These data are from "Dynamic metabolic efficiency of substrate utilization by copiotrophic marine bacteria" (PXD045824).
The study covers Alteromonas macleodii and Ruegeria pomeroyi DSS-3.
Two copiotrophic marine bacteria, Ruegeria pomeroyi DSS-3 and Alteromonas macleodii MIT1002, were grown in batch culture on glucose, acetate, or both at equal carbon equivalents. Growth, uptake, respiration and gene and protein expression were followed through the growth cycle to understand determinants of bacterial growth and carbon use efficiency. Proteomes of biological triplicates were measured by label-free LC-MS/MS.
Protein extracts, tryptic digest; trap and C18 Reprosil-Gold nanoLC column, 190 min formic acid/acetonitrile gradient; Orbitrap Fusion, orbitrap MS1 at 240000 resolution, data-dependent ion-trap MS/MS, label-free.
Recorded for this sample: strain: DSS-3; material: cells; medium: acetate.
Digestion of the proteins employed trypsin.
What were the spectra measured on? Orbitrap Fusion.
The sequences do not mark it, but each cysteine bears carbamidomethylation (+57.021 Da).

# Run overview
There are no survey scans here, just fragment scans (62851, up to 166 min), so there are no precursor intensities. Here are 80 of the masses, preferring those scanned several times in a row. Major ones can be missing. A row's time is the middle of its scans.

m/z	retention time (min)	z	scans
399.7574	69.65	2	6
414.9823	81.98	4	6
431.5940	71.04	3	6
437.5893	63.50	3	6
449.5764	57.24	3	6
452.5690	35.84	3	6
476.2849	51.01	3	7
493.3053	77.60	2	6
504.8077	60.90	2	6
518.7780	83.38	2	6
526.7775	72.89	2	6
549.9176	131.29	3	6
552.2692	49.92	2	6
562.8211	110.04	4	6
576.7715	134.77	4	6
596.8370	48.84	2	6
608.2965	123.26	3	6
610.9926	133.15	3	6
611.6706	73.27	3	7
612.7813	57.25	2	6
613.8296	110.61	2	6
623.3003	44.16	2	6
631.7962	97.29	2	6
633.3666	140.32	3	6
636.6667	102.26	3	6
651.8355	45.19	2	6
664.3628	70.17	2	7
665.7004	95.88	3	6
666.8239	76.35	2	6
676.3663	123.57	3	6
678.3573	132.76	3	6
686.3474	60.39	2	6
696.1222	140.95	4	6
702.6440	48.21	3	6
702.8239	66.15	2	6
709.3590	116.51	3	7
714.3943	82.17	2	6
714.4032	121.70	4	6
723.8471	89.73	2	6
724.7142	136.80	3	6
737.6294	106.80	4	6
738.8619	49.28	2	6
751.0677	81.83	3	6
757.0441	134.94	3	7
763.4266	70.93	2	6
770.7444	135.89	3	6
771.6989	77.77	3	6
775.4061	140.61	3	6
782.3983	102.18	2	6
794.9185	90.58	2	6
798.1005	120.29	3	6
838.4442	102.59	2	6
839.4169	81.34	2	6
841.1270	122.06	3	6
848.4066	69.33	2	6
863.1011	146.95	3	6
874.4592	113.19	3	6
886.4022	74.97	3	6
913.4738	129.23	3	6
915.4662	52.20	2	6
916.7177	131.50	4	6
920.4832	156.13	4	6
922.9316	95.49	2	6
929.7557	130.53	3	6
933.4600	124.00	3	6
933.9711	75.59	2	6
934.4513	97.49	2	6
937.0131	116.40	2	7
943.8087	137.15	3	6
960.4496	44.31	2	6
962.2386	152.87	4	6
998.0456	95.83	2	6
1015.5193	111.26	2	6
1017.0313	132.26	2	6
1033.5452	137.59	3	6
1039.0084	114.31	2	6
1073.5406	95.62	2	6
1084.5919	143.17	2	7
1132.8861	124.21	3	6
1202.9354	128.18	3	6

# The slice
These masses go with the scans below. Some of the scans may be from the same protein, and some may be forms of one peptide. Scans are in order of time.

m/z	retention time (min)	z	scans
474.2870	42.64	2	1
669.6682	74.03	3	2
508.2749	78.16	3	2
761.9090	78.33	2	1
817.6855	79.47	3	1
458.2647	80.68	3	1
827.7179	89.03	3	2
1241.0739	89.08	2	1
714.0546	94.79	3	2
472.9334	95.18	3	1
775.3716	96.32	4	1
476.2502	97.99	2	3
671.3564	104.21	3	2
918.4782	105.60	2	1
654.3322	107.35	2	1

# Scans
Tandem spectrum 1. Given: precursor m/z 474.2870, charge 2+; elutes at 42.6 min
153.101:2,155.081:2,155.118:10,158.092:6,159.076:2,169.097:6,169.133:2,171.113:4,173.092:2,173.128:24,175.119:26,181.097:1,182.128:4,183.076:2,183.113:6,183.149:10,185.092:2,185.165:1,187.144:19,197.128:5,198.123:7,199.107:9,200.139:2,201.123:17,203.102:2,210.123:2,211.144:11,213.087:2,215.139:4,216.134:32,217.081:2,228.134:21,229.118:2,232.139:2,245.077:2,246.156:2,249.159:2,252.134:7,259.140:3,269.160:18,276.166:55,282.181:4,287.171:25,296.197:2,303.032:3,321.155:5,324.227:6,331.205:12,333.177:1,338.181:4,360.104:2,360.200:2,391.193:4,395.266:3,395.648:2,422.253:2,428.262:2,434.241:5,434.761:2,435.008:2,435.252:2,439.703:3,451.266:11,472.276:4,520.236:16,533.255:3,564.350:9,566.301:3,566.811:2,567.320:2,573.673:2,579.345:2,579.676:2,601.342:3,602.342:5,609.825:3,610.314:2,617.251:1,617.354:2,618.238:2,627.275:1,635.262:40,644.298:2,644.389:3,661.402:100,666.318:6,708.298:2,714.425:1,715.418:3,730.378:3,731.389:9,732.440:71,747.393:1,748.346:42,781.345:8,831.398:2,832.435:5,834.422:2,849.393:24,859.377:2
Sequence: SKAPIIYR (0.99)
Fragment matches: 661.40 y5 | 732.44 y6 | 216.13 b2 | 175.12 y1 | 287.17 b3 | 269.16 b3-18 | 331.21 y5(2+) | 211.14 internal PI | 451.27 y3 | 183.15 internal PI-28 | 199.11 b2-17 | 564.35 y4 | 198.12 b2-18 | 324.23 internal PII | 158.09 y1-17 | 169.10 internal AP | 321.16 y2-17 | 434.24 y3-17 | 282.18 internal API | 338.18 y2 | 715.42 y6-17 | 395.27 internal APII | 200.14 internal KA | 249.16 b5(2+) | 422.25 y7-17(2+)
Probably co-isolated: VTIDEDTR/2 at m/z 474.74, with 201.12 b2 | 276.17 y2 | 391.19 y3 | 520.24 y4 | 635.26 y5 | 748.35 y6 | 849.39 y7

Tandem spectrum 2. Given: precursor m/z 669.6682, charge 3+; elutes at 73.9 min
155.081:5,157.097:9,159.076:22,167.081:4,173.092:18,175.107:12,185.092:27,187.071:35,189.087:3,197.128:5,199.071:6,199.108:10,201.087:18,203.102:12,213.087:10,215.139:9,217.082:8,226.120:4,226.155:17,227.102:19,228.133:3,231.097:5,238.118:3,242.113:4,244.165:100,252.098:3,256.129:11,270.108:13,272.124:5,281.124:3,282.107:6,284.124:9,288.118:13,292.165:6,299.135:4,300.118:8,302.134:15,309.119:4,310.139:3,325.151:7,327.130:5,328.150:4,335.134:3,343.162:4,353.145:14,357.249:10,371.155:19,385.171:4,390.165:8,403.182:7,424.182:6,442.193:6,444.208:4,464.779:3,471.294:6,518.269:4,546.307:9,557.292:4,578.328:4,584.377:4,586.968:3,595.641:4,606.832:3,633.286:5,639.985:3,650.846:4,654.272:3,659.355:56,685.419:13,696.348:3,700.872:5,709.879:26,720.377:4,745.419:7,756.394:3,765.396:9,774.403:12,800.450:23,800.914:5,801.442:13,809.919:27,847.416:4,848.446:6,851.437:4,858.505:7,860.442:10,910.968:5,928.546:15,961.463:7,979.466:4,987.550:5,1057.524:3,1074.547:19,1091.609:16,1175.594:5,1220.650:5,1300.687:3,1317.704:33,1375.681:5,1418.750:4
Sequence: ADTTAETPEYKDTLNLPK (0.99)
Fragment matches: 244.17 y2 | 659.36 y11(2+) | 187.07 b2 | 1317.70 y11 | 809.92 y14(2+) | 185.09 internal TT-18 | 709.88 y12(2+) | 800.45 y7 | 159.08 a2 | 227.10 internal PE | 371.16 b4-18 | 201.09 internal AE | 173.09 internal TA | 226.16 y2-18 | 1091.61 y9 | 302.13 internal TAE | 928.55 y8 | 685.42 y6 | 288.12 b3 | 270.11 b3-18 | 774.40 y13(2+) | 203.10 internal TT | 175.11 internal TT-28 | 860.44 y15(2+) | 357.25 y3 | 199.11 internal TP | 213.09 internal ET-18 | 215.14 internal TL | 546.31 y9(2+) | 765.40 y13-18(2+) | 284.12 internal TAE-18 | 390.17 internal PEY | 217.08 internal DT | 403.18 internal TTAE | 471.29 y4 | 292.17 internal YK | 199.07 internal DT-18 | 442.19 b5-18 | 1220.65 y10 | 910.97 y16(2+) | 700.87 y12-18(2+) | 197.13 internal TL-18 | 155.08 internal TA-18 | 800.91 y14-18(2+) | 231.10 internal ET | 633.29 internal PEYKD | 328.15 internal ETP | 851.44 y15-18(2+) | 1418.75 y12 | 444.21 internal DTLN | 584.38 y5 | 650.85 y11-17(2+) | 1300.69 y11-17 | 228.13 internal LN | 464.78 y8(2+) | 189.09 internal DT-28 | 310.14 internal ETP-18

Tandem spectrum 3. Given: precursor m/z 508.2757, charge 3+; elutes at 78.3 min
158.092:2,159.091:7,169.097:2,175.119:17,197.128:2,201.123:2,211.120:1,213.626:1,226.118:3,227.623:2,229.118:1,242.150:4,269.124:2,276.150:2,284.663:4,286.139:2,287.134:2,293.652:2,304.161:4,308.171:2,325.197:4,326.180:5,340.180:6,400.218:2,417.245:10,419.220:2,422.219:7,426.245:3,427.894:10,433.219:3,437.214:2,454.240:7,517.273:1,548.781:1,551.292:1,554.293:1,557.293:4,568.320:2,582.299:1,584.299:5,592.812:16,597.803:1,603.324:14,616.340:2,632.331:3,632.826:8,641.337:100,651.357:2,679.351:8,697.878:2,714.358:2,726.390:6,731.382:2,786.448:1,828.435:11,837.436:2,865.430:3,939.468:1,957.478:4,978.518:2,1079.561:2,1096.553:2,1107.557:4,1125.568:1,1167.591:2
Sequence: AGLPAREPQWLER (0.99)
Fragment matches: 641.34 y10(2+) | 175.12 y1 | 592.81 y9(2+) | 603.32 y4 | 828.44 y6 | 427.89 y10(3+) | 417.25 y3 | 632.83 y10-17(2+) | 679.35 internal PAREPQ | 159.09 imm(W) | 454.24 internal PARE | 726.39 y12(2+) | 584.30 y9-17(2+) | 304.16 y2 | 325.20 internal PAR | 957.48 y7 | 557.29 y8(2+) | 242.15 b3 | 226.12 internal PQ | 632.33 y10-18(2+) | 1167.59 y9-17 | 169.10 internal PA | 697.88 y11(2+) | 287.13 y2-17 | 158.09 y1-17 | 714.36 y5-17 | 293.65 y4-17(2+) | 731.38 y5 | 1096.55 y8-17 | 400.22 y3-17 | 548.78 y8-17(2+) | 939.47 y7-18 | 551.29 internal PAREP
Probably co-isolated: DLGLVAVDRG/2 at m/z 507.78, with 229.12 b2 | 286.14 b3 | 517.27 y5 | 616.34 y6 | 786.45 y8

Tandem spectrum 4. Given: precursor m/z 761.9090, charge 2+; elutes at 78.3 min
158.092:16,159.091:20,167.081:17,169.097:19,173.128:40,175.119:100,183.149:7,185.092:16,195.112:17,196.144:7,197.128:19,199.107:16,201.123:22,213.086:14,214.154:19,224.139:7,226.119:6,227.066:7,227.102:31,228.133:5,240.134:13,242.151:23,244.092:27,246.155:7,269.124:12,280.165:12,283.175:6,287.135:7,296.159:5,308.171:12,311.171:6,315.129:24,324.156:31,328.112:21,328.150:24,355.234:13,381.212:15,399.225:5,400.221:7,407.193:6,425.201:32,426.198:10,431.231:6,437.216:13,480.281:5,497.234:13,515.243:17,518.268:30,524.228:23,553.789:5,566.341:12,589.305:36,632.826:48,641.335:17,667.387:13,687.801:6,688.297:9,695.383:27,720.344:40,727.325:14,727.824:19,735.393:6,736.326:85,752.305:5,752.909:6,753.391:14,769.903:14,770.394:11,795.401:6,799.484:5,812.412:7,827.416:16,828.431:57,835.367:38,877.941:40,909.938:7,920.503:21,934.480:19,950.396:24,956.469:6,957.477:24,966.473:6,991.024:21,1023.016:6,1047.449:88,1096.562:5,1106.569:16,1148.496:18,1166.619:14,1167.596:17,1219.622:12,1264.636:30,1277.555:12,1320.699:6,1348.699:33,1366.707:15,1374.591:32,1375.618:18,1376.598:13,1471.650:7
Same neutral mass as scan 3, in a different charge state and at about the same time. The peaks in common include that scan's b3, y1, y6, y7 and y10(2+).
Sequence: AGLPAREPQWLER (0.99)
Fragment matches: 175.12 y1 | 828.43 y6 | 632.83 y10-17(2+) | 1348.70 b12 | 1264.64 y10-17 | 695.38 b7 | 957.48 y7 | 242.15 b3 | 920.50 b9 | 159.09 imm(W) | 214.15 a3 | 1167.60 y9-17 | 641.34 y10(2+) | 158.09 y1-17 | 1106.57 b10 | 753.39 prec-17(2+) | 667.39 a7 | 566.34 b6 | 400.22 y3-17 | 287.14 y2-17 | 224.14 b3-18 | 752.91 prec-18(2+) | 1320.70 a12 | 553.79 b10(2+) | 1096.56 y8-17
Probably co-isolated: TVQDAPSLPPETPDDMASNAAR/3 at m/z 761.69, with 201.12 b2 | 246.16 y2 | 515.24 b5 | 518.27 y5 | 589.31 y6 | 720.34 y7 | 812.41 b8 | 835.37 y8 | 950.40 y9 | 1047.45 y10 | 1148.50 y11 | 1374.59 y13 | 1471.65 y14

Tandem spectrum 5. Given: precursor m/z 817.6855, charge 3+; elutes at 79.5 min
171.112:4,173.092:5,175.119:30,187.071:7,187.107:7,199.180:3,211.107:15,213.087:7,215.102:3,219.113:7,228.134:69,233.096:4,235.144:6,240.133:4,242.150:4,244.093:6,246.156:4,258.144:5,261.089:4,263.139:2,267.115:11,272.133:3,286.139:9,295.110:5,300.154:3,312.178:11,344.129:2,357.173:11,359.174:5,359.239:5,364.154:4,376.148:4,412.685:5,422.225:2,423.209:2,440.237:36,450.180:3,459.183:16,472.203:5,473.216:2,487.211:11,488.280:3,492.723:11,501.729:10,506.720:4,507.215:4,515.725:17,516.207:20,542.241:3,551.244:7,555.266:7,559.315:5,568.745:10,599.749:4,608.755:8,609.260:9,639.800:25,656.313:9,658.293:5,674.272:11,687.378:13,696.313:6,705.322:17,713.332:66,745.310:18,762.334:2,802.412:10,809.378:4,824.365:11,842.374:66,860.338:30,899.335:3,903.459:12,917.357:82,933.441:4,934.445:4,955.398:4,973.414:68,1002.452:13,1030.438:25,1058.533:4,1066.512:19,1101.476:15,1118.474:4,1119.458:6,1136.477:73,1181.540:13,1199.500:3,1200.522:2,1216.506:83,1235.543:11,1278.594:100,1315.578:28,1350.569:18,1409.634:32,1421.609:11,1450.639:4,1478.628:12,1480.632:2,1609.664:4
Sequence: DREDGTADGIADVYMEGTDQHR (0.98)
Fragment matches: 1216.51 b12 | 917.36 b9 | 1136.48 y9 | 973.41 y8 | 713.33 y6 | 842.37 y7 | 440.24 y3 | 175.12 y1 | 860.34 b8 | 1315.58 b13 | 1030.44 b10 | 516.21 b4 | 1350.57 y11 | 745.31 b7 | 515.73 b10(2+) | 459.18 b9(2+) | 1101.48 b11 | 1002.45 a10 | 1478.63 b14 | 1421.61 y12 | 674.27 b6 | 357.17 y6(2+) | 824.37 y7-18 | 1235.54 y10 | 267.12 internal YM-28 | 312.18 y2 | 487.21 y8(2+) | 568.75 y9(2+) | 656.31 y5 | 286.14 internal DGI | 609.26 b12(2+)+i | 608.76 b12(2+) | 555.27 y4 | 551.24 b11(2+) | 187.11 internal DV-28 | 187.07 internal AD | 696.31 y6-17 | 244.09 internal DQ | 1119.46 y9-17 | 235.14 internal VY-28 | 173.09 internal TA | 295.11 internal YM | 658.29 b13(2+) | 412.69 y7-18(2+) | 261.09 internal ME | 506.72 b10-18(2+) | 364.15 b7-18(2+) | 171.11 internal GI | 507.22 b10-17(2+) | 1609.66 b15 | 599.75 b12-18(2+) | 233.10 internal ME-28 | 1118.47 y9-18 | 955.40 y8-18 | 1450.64 a14 | 242.15 internal GIA | 450.18 b9-18(2+) | 542.24 b11-18(2+) | 215.10 internal DV | 272.13 b2 | 300.15 internal IAD | 423.21 y3-17 | 263.14 internal VY | 422.23 y3-18

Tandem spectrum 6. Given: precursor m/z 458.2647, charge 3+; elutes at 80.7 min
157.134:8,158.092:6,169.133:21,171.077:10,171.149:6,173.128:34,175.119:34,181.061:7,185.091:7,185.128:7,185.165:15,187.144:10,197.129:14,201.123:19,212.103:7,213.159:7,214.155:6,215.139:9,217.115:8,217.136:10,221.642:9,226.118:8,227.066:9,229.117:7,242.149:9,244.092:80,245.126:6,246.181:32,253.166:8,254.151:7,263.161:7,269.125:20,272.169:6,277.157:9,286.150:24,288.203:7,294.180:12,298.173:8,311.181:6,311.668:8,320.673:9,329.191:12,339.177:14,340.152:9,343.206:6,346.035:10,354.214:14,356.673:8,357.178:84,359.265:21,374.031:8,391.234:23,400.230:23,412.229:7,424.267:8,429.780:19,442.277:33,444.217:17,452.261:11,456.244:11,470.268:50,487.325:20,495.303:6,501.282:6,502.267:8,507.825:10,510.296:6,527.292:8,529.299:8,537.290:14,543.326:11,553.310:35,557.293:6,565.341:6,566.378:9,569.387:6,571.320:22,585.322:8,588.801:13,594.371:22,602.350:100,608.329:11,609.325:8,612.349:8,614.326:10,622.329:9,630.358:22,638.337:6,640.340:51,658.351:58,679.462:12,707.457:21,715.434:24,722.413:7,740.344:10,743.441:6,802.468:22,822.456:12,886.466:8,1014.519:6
Sequence: ERALTSIDQLVK (0.99)
Fragment matches: 602.35 y5 | 357.18 internal IDQ | 658.35 b6 | 640.34 b6-18 | 470.27 b4 | 553.31 b5-18 | 442.28 a4 | 246.18 y2 | 715.43 y6 | 286.15 b2 | 630.36 a6 | 571.32 b5 | 802.47 y7 | 359.27 y3 | 487.33 y4 | 269.13 b2-17 | 339.18 b3-18 | 329.19 a3 | 452.26 y8(2+) | 456.24 internal DQLV | 543.33 a5 | 277.16 b5-18(2+) | 320.67 b6-18(2+) | 886.47 b8 | 585.32 y5-17 | 1014.52 b9
Probably co-isolated: LRPAGVLVPVTLAHGAPR/4 at m/z 456.78, with 175.12 y1 | 343.21 y3 | 400.23 y4 | 495.30 b5 | 537.29 y5 | 594.37 b6 | 608.33 y6 | 707.46 b7 | 822.46 y8

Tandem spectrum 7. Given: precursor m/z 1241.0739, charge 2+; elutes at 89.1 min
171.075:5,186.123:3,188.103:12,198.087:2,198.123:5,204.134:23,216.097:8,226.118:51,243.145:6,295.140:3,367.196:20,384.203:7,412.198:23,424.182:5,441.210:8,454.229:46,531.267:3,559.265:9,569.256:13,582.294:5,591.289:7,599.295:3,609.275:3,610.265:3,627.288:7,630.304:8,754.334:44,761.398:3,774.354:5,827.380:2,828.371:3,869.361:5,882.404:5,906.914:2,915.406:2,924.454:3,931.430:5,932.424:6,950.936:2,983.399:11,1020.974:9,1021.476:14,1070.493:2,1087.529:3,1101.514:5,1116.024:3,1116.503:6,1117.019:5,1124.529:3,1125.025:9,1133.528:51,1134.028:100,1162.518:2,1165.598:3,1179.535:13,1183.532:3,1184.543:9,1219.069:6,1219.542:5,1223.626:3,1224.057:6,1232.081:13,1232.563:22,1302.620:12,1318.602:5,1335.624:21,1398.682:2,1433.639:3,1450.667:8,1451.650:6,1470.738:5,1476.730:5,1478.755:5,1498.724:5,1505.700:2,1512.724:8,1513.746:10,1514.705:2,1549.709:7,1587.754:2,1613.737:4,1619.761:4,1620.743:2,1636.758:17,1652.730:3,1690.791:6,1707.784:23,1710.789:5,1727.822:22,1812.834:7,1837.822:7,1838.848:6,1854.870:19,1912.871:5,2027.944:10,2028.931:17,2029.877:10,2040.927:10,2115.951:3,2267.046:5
Sequence: NTPQWFASVDRPVNDGQDSYGK (0.99)
Fragment matches: 1134.03 y20(2+)+i | 1133.53 y20(2+) | 226.12 internal PQ | 454.23 y4 | 754.33 y7 | 412.20 internal PQW | 1707.78 y16 | 204.13 y2 | 1727.82 b15 | 1232.56 prec-17(2+) | 1335.62 y12 | 367.20 y3 | 1854.87 y17 | 1636.76 y15 | 2028.93 b18+i | 1021.48 y18(2+)+i | 569.26 y5 | 1179.54 y11 | 1232.08 prec-18(2+) | 1302.62 b11 | 188.10 a2 | 983.40 y9 | 2027.94 b18 | 2040.93 y18 | 559.27 internal PQWF | 1125.03 y20-17(2+) | 1020.97 y18(2+) | 1450.67 y13 | 630.30 internal PQWFA | 216.10 b2 | 441.21 b4 | 627.29 b5 | 1549.71 y14 | 1837.82 y17-17 | 1690.79 y16-17 | 932.42 b8 | 869.36 y8 | 1912.87 b17 | 198.12 internal PQ-28 | 424.18 b4-17 | 1318.60 y12-17 | 774.35 b6 | 1498.72 b13 | 1470.74 a13 | 1710.79 b15-17 | 609.28 b5-18 | 610.27 b5-17 | 295.14 b3-18 | 599.30 a5 | 1124.53 y20-18(2+) | 828.37 b7-17 | 1433.64 y13-17 | 186.12 y2-18 | 827.38 b7-18 | 198.09 b2-18 | 915.41 b8-17 | 1162.52 y11-17

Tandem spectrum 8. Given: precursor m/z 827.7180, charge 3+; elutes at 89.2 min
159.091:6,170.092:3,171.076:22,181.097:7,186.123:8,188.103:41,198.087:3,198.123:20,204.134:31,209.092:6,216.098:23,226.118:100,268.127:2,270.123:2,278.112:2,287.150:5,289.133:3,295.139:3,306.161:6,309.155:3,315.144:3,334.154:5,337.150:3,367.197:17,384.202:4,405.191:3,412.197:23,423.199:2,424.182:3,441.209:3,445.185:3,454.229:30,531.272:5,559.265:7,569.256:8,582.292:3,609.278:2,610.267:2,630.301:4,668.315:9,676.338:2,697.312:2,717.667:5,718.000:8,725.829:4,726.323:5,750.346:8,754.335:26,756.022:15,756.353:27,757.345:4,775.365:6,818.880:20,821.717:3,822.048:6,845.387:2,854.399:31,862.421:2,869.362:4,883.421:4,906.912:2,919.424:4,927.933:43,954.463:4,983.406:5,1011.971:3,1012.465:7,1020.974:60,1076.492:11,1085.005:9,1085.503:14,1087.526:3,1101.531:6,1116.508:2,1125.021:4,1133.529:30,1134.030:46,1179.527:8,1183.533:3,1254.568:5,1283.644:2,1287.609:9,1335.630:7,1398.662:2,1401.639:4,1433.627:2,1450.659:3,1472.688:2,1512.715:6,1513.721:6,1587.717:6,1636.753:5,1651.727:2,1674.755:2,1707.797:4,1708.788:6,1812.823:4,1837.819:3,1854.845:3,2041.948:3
The same neutral mass as scan 7, at another charge and at about the same time. The peaks in common include scan 7's y11, y12, y13, y15, y16, y17, y18(2+) and y20(2+).
Sequence: NTPQWFASVDRPVNDGQDSYGK (0.99)
Fragment matches: 226.12 internal PQ | 1020.97 y18(2+) | 1134.03 y20(2+)+i | 927.93 y17(2+) | 188.10 a2 | 854.40 y16(2+) | 204.13 y2 | 1133.53 y20(2+) | 454.23 y4 | 756.35 y20(3+)+i | 754.34 y7 | 216.10 b2 | 412.20 internal PQW | 818.88 y15(2+) | 198.12 internal PQ-28 | 367.20 y3 | 756.02 y20(3+) | 1085.50 y19(2+)+i | 1076.49 y19-17(2+) | 1085.01 y19(2+) | 668.32 y12(2+) | 1179.53 y11 | 186.12 y2-18 | 569.26 y5 | 559.27 internal PQWF | 1335.63 y12 | 1012.47 y18-17(2+) | 159.09 imm(W) | 822.05 prec-17(3+) | 306.16 internal WF-28 | 775.37 y14(2+) | 1708.79 y16+i | 983.41 y9 | 334.15 internal WF | 1636.75 y15 | 287.15 internal QW-28 | 1125.02 y20-17(2+) | 1707.80 y16 | 725.83 y13(2+) | 919.42 y17-17(2+) | 630.30 internal PQWFA | 869.36 y8 | 295.14 b3-18 | 198.09 b2-18 | 1450.66 y13 | 405.19 internal WFA | 315.14 internal QW | 1011.97 y18-18(2+) | 821.72 prec-18(3+) | 424.18 b4-17 | 1837.82 y17-17 | 1854.85 y17 | 441.21 b4 | 610.27 b5-17 | 845.39 b7 | 609.28 b5-18 | 423.20 b4-18 | 1433.63 y13-17 | 697.31 y6

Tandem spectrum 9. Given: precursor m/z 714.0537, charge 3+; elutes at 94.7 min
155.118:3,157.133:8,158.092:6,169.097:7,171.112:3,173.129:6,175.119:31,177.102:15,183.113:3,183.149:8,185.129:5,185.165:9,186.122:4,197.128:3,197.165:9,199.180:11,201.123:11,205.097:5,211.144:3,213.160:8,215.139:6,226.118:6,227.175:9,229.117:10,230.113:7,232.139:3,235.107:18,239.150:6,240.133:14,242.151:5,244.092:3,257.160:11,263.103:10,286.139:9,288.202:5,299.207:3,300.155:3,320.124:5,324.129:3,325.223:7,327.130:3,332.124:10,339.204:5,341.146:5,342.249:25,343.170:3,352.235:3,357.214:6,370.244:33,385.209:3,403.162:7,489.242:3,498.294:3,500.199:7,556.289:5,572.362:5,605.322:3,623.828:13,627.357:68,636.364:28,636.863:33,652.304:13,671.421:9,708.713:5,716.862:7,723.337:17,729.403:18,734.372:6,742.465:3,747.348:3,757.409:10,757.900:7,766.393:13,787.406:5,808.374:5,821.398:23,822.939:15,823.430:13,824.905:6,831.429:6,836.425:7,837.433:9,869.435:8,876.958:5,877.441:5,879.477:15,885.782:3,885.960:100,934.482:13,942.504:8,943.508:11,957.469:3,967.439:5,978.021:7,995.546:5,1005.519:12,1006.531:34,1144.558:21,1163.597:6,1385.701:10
Sequence: KGALPTDADFLLRDPAVNAR (0.90)
Fragment matches: 885.96 y16(2+) | 627.36 y6 | 1006.53 y19(2+) | 370.24 b4 | 636.86 y11(2+)+i | 175.12 y1 | 636.36 y11(2+) | 342.25 a4 | 235.11 internal DF-28 | 729.40 y13(2+) | 240.13 b3-17 | 199.18 internal LL-28 | 257.16 b3 | 263.10 internal DF | 757.41 b14(2+) | 227.18 internal LL | 837.43 y15(2+) | 942.50 y17(2+) | 157.13 internal AL-28 | 869.44 b9 | 183.15 internal LP-28 | 169.10 b2-17 | 978.02 y18(2+) | 500.20 internal PTDAD | 158.09 y1-17 | 239.15 b3-18 | 877.44 y16-17(2+) | 185.13 internal AL | 242.15 internal GAL | 876.96 y16-18(2+) | 339.20 internal GALP | 556.29 b11-18(2+) | 186.12 b2 | 171.11 internal AV | 211.14 internal LP | 352.24 b4-18 | 343.17 y3-17
Probably co-isolated: GHELFYYGPDQLAYQEGR/3 at m/z 715.00, with 232.14 y2 | 324.13 b3 | 489.24 y4 | 652.30 y5 | 723.34 y6 | 747.35 b6 | 836.43 y7

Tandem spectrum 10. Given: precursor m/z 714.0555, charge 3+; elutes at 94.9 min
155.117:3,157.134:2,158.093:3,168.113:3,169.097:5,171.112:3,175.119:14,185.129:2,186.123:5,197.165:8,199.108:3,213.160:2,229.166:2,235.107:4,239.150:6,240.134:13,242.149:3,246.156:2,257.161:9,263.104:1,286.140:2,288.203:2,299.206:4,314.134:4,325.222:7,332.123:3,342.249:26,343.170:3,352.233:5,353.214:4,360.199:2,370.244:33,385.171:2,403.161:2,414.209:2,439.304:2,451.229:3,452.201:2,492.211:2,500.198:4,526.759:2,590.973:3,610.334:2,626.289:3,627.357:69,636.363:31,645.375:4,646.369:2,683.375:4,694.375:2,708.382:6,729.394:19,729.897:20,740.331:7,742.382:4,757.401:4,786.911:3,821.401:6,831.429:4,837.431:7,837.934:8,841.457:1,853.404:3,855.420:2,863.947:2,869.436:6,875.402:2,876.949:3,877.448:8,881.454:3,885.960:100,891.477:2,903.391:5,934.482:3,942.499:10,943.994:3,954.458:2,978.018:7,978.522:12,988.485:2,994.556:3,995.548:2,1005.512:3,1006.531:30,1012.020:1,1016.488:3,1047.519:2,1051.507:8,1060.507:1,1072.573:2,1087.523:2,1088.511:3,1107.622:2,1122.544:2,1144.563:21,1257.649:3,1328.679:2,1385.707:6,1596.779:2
Same precursor as scan 9 and at about the same time. Recurring here: scan 9's y6, y11(2+), y13(2+), y15(2+), y16(2+), y17(2+), y18(2+) and y19(2+).
Sequence: KGALPTDADFLLRDPAVNAR (0.99)
Fragment matches: 885.96 y16(2+) | 627.36 y6 | 370.24 b4 | 636.36 y11(2+) | 1006.53 y19(2+) | 342.25 a4 | 729.90 y13(2+)+i | 729.39 y13(2+) | 175.12 y1 | 240.13 b3-17 | 978.52 y18(2+)+i | 942.50 y17(2+) | 257.16 b3 | 877.45 y16-17(2+) | 837.93 y15(2+)+i | 978.02 y18(2+) | 837.43 y15(2+) | 869.44 b9 | 239.15 b3-18 | 708.38 prec-17(3+) | 169.10 b2-17 | 352.23 b4-18 | 186.12 b2 | 757.40 b14(2+) | 742.38 y7 | 500.20 internal PTDAD | 235.11 internal DF-28 | 353.21 b4-17 | 683.38 b7 | 314.13 internal PTD | 242.15 internal GAL | 786.91 y14(2+) | 171.11 internal AV | 168.11 b2-18 | 158.09 y1-17 | 881.45 y8-17 | 343.17 y3-17 | 876.95 y16-18(2+) | 199.11 internal PT | 610.33 y6-17 | 157.13 internal AL-28 | 246.16 y2 | 1107.62 y10-17 | 185.13 internal AL | 229.17 a3 | 385.17 internal PTDA | 360.20 y3 | 263.10 internal DF | 841.46 b16(2+)
Probably co-isolated: RGEAPDNYLAPTSLSDFER/3 at m/z 713.34, with 414.21 b4 | 451.23 y3 | 626.29 b6 | 740.33 b7 | 853.40 y7 | 903.39 b8 | 954.46 y8 | 1051.51 y9 | 1087.52 b10 | 1122.54 y10

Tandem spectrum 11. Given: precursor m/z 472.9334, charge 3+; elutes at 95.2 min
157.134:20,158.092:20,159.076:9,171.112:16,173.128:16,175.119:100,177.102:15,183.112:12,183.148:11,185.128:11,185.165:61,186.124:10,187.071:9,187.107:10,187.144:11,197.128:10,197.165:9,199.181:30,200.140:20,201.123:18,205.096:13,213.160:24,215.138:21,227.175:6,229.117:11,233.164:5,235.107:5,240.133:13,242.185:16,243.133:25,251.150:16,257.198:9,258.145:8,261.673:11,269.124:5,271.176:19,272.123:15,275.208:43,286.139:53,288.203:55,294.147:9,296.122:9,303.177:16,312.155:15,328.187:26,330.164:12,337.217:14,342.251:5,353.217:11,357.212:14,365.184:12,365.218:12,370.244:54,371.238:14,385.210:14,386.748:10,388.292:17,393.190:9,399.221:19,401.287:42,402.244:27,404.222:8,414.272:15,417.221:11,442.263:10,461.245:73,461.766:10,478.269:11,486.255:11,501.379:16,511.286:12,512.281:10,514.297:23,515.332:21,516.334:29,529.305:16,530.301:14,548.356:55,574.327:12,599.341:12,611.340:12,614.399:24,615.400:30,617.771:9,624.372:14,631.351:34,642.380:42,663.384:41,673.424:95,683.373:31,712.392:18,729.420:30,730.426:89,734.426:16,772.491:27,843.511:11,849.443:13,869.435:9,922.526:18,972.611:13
Compared with scan 9, this peptide measures about 723.36 Da lighter. Recurring here: that scan's b2, b4, b9 and y1.
Sequence: KGALPTDADFLLR (0.99)
Fragment matches: 175.12 y1 | 288.20 y2 | 548.36 y4 | 370.24 b4 | 401.29 y3 | 663.38 y5 | 683.37 b7 | 158.09 y1-17 | 271.18 y2-17 | 240.13 b3-17 | 849.44 y7 | 353.22 b4-17 | 186.12 b2 | 869.44 b9 | 342.25 a4
Probably co-isolated: AKLESLVGDLIKK/3 at m/z 471.96, with 200.14 b2 | 275.21 y2 | 388.29 y3 | 442.26 b4 | 501.38 y4 | 642.38 b6 | 673.42 y6 | 772.49 y7 | 972.61 y9

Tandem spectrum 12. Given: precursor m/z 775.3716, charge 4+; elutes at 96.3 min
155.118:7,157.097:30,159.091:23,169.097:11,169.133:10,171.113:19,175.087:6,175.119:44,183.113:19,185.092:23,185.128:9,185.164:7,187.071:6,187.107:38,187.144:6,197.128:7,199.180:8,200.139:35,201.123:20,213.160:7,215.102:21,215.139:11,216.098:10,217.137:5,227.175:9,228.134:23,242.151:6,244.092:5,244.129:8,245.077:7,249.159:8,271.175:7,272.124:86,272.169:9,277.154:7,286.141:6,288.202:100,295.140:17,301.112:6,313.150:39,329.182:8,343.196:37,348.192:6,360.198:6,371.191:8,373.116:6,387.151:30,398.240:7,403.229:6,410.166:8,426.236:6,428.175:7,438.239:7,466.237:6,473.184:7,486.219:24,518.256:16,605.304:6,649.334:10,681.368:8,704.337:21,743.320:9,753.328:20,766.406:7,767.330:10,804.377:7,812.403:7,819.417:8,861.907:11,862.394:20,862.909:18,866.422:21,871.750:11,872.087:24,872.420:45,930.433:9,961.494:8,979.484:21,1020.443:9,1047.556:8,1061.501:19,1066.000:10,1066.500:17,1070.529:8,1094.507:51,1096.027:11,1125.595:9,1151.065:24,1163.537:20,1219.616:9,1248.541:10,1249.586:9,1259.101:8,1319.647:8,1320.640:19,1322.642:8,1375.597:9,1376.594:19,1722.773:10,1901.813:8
Sequence: VGDVDPSQIGGLTHPLHGAEGGNGEWDDIR (0.99)
Fragment matches: 288.20 y2 | 272.12 b3 | 1094.51 y21(2+) | 872.42 y25(3+)+2i | 175.12 y1 | 313.15 internal PSQ | 343.20 a4 | 387.15 internal GDVD | 157.10 b2 | 486.22 b5 | 872.09 y25(3+)+i | 228.13 internal IGG | 159.09 imm(W) | 704.34 y5 | 295.14 internal PSQ-18 | 1066.50 y20(2+)+i | 518.26 y4 | 871.75 y25(3+) | 1096.03 b23-18(2+) | 1066.00 y20(2+) | 1722.77 y16 | 1249.59 y24-18(2+) | 1375.60 y13 | 930.43 y17(2+) | 244.13 a3 | 371.19 b4 | 329.18 internal SQI | 428.18 internal DPSQ | 271.18 y2-17 | 301.11 internal NGE | 426.24 internal PSQI | 605.30 internal PLHGAE | 403.23 y3 | 244.09 internal EGG

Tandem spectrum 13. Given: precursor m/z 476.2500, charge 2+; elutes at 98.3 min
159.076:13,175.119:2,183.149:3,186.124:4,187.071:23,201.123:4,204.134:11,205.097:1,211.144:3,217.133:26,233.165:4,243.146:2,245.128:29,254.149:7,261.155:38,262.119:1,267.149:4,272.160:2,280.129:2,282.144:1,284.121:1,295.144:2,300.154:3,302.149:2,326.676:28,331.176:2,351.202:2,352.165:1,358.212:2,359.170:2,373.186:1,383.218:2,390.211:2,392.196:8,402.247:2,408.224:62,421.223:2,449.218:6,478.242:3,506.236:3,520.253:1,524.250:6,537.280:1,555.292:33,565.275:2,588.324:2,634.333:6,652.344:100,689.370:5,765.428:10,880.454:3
Sequence: ADLPFFGGK (0.99)
Fragment matches: 652.34 y6 | 408.22 y4 | 261.16 y3 | 555.29 y5 | 245.13 internal PF | 326.68 y6(2+) | 217.13 internal PF-28 | 187.07 b2 | 159.08 a2 | 204.13 y2 | 765.43 y7 | 392.20 internal PFF | 449.22 internal PFFG | 186.12 y2-18 | 267.15 internal FF-28 | 880.45 y8 | 300.15 b3 | 506.24 internal PFFGG | 183.15 internal LP-28 | 211.14 internal LP | 272.16 a3 | 295.14 internal FF | 390.21 y4-18 | 358.21 internal LPF | 383.22 y7(2+) | 243.15 y3-18 | 205.10 internal FG | 352.17 internal FFG | 262.12 internal FGG | 282.14 b3-18

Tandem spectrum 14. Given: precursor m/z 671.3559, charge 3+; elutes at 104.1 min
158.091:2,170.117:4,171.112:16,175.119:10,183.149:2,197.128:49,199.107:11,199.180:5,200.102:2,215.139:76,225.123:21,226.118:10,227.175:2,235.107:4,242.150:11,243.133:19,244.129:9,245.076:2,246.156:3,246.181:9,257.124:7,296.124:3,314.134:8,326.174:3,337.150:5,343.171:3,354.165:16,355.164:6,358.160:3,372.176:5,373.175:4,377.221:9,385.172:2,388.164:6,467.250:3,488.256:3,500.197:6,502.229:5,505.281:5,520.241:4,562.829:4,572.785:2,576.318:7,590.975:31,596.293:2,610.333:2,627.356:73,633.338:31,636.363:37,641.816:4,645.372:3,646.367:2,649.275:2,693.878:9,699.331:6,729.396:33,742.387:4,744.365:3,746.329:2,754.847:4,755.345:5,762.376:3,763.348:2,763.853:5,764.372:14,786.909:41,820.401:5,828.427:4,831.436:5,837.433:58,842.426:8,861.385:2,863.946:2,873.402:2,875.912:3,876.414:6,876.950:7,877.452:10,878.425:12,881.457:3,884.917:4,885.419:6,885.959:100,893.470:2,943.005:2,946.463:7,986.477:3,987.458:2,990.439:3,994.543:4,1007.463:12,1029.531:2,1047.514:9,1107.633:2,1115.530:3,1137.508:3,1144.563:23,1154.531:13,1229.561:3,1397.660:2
Against scan 9, this peptide measures about 128.09 Da lighter. The peaks in common include that scan's y1, y6, y11(2+), y13(2+), y15(2+) and y16(2+). Shifted by that mass: that scan's b4 to 242.15 (b3 here).
Sequence: GALPTDADFLLRDPAVNAR (0.99)
Fragment matches: 885.96 y16(2+) | 627.36 y6 | 837.43 y15(2+) | 786.91 y14(2+) | 636.36 y11(2+) | 729.40 y13(2+) | 590.98 y16(3+) | 171.11 internal AV | 199.11 internal PT | 242.15 b3 | 877.45 y16-17(2+) | 175.12 y1 | 693.88 y12(2+) | 314.13 internal PTD | 876.95 y16-18(2+) | 500.20 internal PTDAD | 199.18 internal LL-28 | 742.39 y7 | 994.54 y9-17 | 828.43 y15-18(2+) | 562.83 y10(2+) | 343.17 y3-17 | 296.12 internal PTD-18 | 881.46 y8-17 | 246.16 y2 | 227.18 internal LL | 158.09 y1-17 | 610.33 y6-17 | 385.17 internal PTDA | 1107.63 y10-17
Probably co-isolated: EIELEDKFENMGAQMVK/3 at m/z 670.99, with 243.13 b2 | 246.18 y2 | 372.18 b3 | 377.22 y3 | 505.28 y4 | 576.32 y5 | 633.34 y6 | 878.43 y8 | 1007.46 y9 | 1154.53 y10 | 1397.66 y12

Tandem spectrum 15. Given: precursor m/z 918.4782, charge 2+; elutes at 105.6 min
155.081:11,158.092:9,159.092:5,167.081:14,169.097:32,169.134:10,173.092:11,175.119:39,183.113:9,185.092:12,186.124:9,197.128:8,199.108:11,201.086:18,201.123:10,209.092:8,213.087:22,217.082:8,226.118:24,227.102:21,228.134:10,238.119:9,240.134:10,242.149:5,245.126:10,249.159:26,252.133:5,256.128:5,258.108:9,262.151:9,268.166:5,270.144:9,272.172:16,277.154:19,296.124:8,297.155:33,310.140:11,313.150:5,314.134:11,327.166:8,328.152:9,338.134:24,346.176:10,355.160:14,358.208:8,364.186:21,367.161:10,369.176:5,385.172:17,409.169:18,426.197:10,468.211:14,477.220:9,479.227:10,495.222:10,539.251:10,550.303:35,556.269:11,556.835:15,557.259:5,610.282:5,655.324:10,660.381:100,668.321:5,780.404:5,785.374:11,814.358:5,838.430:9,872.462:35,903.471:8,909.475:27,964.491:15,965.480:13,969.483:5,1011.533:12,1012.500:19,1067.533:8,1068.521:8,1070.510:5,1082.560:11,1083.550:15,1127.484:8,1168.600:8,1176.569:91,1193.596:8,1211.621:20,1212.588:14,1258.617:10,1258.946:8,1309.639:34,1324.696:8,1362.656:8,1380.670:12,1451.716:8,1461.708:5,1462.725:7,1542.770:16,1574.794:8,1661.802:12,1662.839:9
Sequence: LYSMIEARPDWVLSR (0.99)
Fragment matches: 660.38 y5 | 1176.57 b10 | 175.12 y1 | 872.46 y7 | 550.30 y9(2+) | 909.48 prec-18(2+) | 249.16 a2 | 213.09 internal PD | 364.19 b3 | 1211.62 y10-17 | 277.15 b2 | 201.09 internal EA | 1542.77 y13-17 | 964.49 b8 | 185.09 internal PD-28 | 1011.53 y8-17 | 173.09 internal EA-28 | 495.22 b4 | 245.13 y2-17 | 346.18 b3-18 | 201.12 internal LS | 262.15 y2 | 183.11 internal LS-18 | 477.22 b4-18 | 158.09 y1-17 | 1324.70 y11-17 | 1362.66 b11 | 358.21 y3-17 | 1574.79 b13 | 159.09 imm(W) | 1461.71 b12 | 780.40 y13(2+)

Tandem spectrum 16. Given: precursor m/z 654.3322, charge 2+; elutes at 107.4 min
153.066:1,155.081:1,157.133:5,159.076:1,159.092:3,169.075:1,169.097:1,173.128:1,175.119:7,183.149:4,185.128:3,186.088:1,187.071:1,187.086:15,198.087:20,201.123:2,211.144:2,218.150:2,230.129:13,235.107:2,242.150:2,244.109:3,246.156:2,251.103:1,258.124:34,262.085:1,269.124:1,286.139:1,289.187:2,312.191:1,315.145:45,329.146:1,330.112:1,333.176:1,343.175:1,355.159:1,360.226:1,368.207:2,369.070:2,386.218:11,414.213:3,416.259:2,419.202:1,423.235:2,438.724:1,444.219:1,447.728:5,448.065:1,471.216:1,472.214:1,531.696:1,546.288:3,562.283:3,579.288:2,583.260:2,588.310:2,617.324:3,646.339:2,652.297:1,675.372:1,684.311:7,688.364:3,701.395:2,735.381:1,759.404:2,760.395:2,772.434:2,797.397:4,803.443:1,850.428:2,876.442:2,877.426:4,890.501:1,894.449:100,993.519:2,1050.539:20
Sequence: AWGVPLTCFTR (0.99)
Fragment matches: 894.45 y7 | 315.15 b3 | 258.12 b2 | 1050.54 y9 | 230.13 a2 | 386.22 a4 | 175.12 y1 | 684.31 y5 | 447.73 y7(2+) | 877.43 y7-17 | 183.15 internal PL-28 | 797.40 y6 | 414.21 b4 | 159.09 imm(W) | 244.11 internal WG | 583.26 y4 | 211.14 internal PL | 993.52 y8 | 876.44 y7-18 | 423.24 y3 | 438.72 y7-18(2+) | 343.18 internal WGV | 312.19 internal PLT | 262.09 internal TC

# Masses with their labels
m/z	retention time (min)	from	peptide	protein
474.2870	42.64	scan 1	SKAPIIYR	ileS
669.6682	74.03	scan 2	ADTTAETPEYKDTLNLPK	ileS
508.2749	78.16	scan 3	AGLPAREPQWLER	ileS
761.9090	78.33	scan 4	AGLPAREPQWLER	ileS
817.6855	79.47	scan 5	DREDGTADGIADVYMEGTDQHR	ileS
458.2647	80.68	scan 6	ERALTSIDQLVK	ileS
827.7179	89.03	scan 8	NTPQWFASVDRPVNDGQDSYGK	ileS
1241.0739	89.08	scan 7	NTPQWFASVDRPVNDGQDSYGK	ileS
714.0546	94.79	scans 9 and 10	KGALPTDADFLLRDPAVNAR	ileS
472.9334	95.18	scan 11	KGALPTDADFLLR	ileS
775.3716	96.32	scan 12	VGDVDPSQIGGLTHPLHGAEGGNGEWDDIR	ileS
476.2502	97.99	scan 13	ADLPFFGGK	ileS
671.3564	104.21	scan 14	GALPTDADFLLRDPAVNAR	ileS
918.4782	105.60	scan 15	LYSMIEARPDWVLSR	ileS
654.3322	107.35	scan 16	AWGVPLTCFTR	ileS

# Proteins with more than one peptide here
- Scans 1, 2, 3, 4, 5, 6, 7, 8, 9, 10, 11, 12, 13, 14, 15 and 16: 13 peptides of Isoleucine--tRNA ligase (ileS, Q5LNR7). These scans cover residues 3-20, 27-39, 305-334, 387-395, 437-466, 470-481, 491-505, 508-538 and 593-614 of its 970 residues.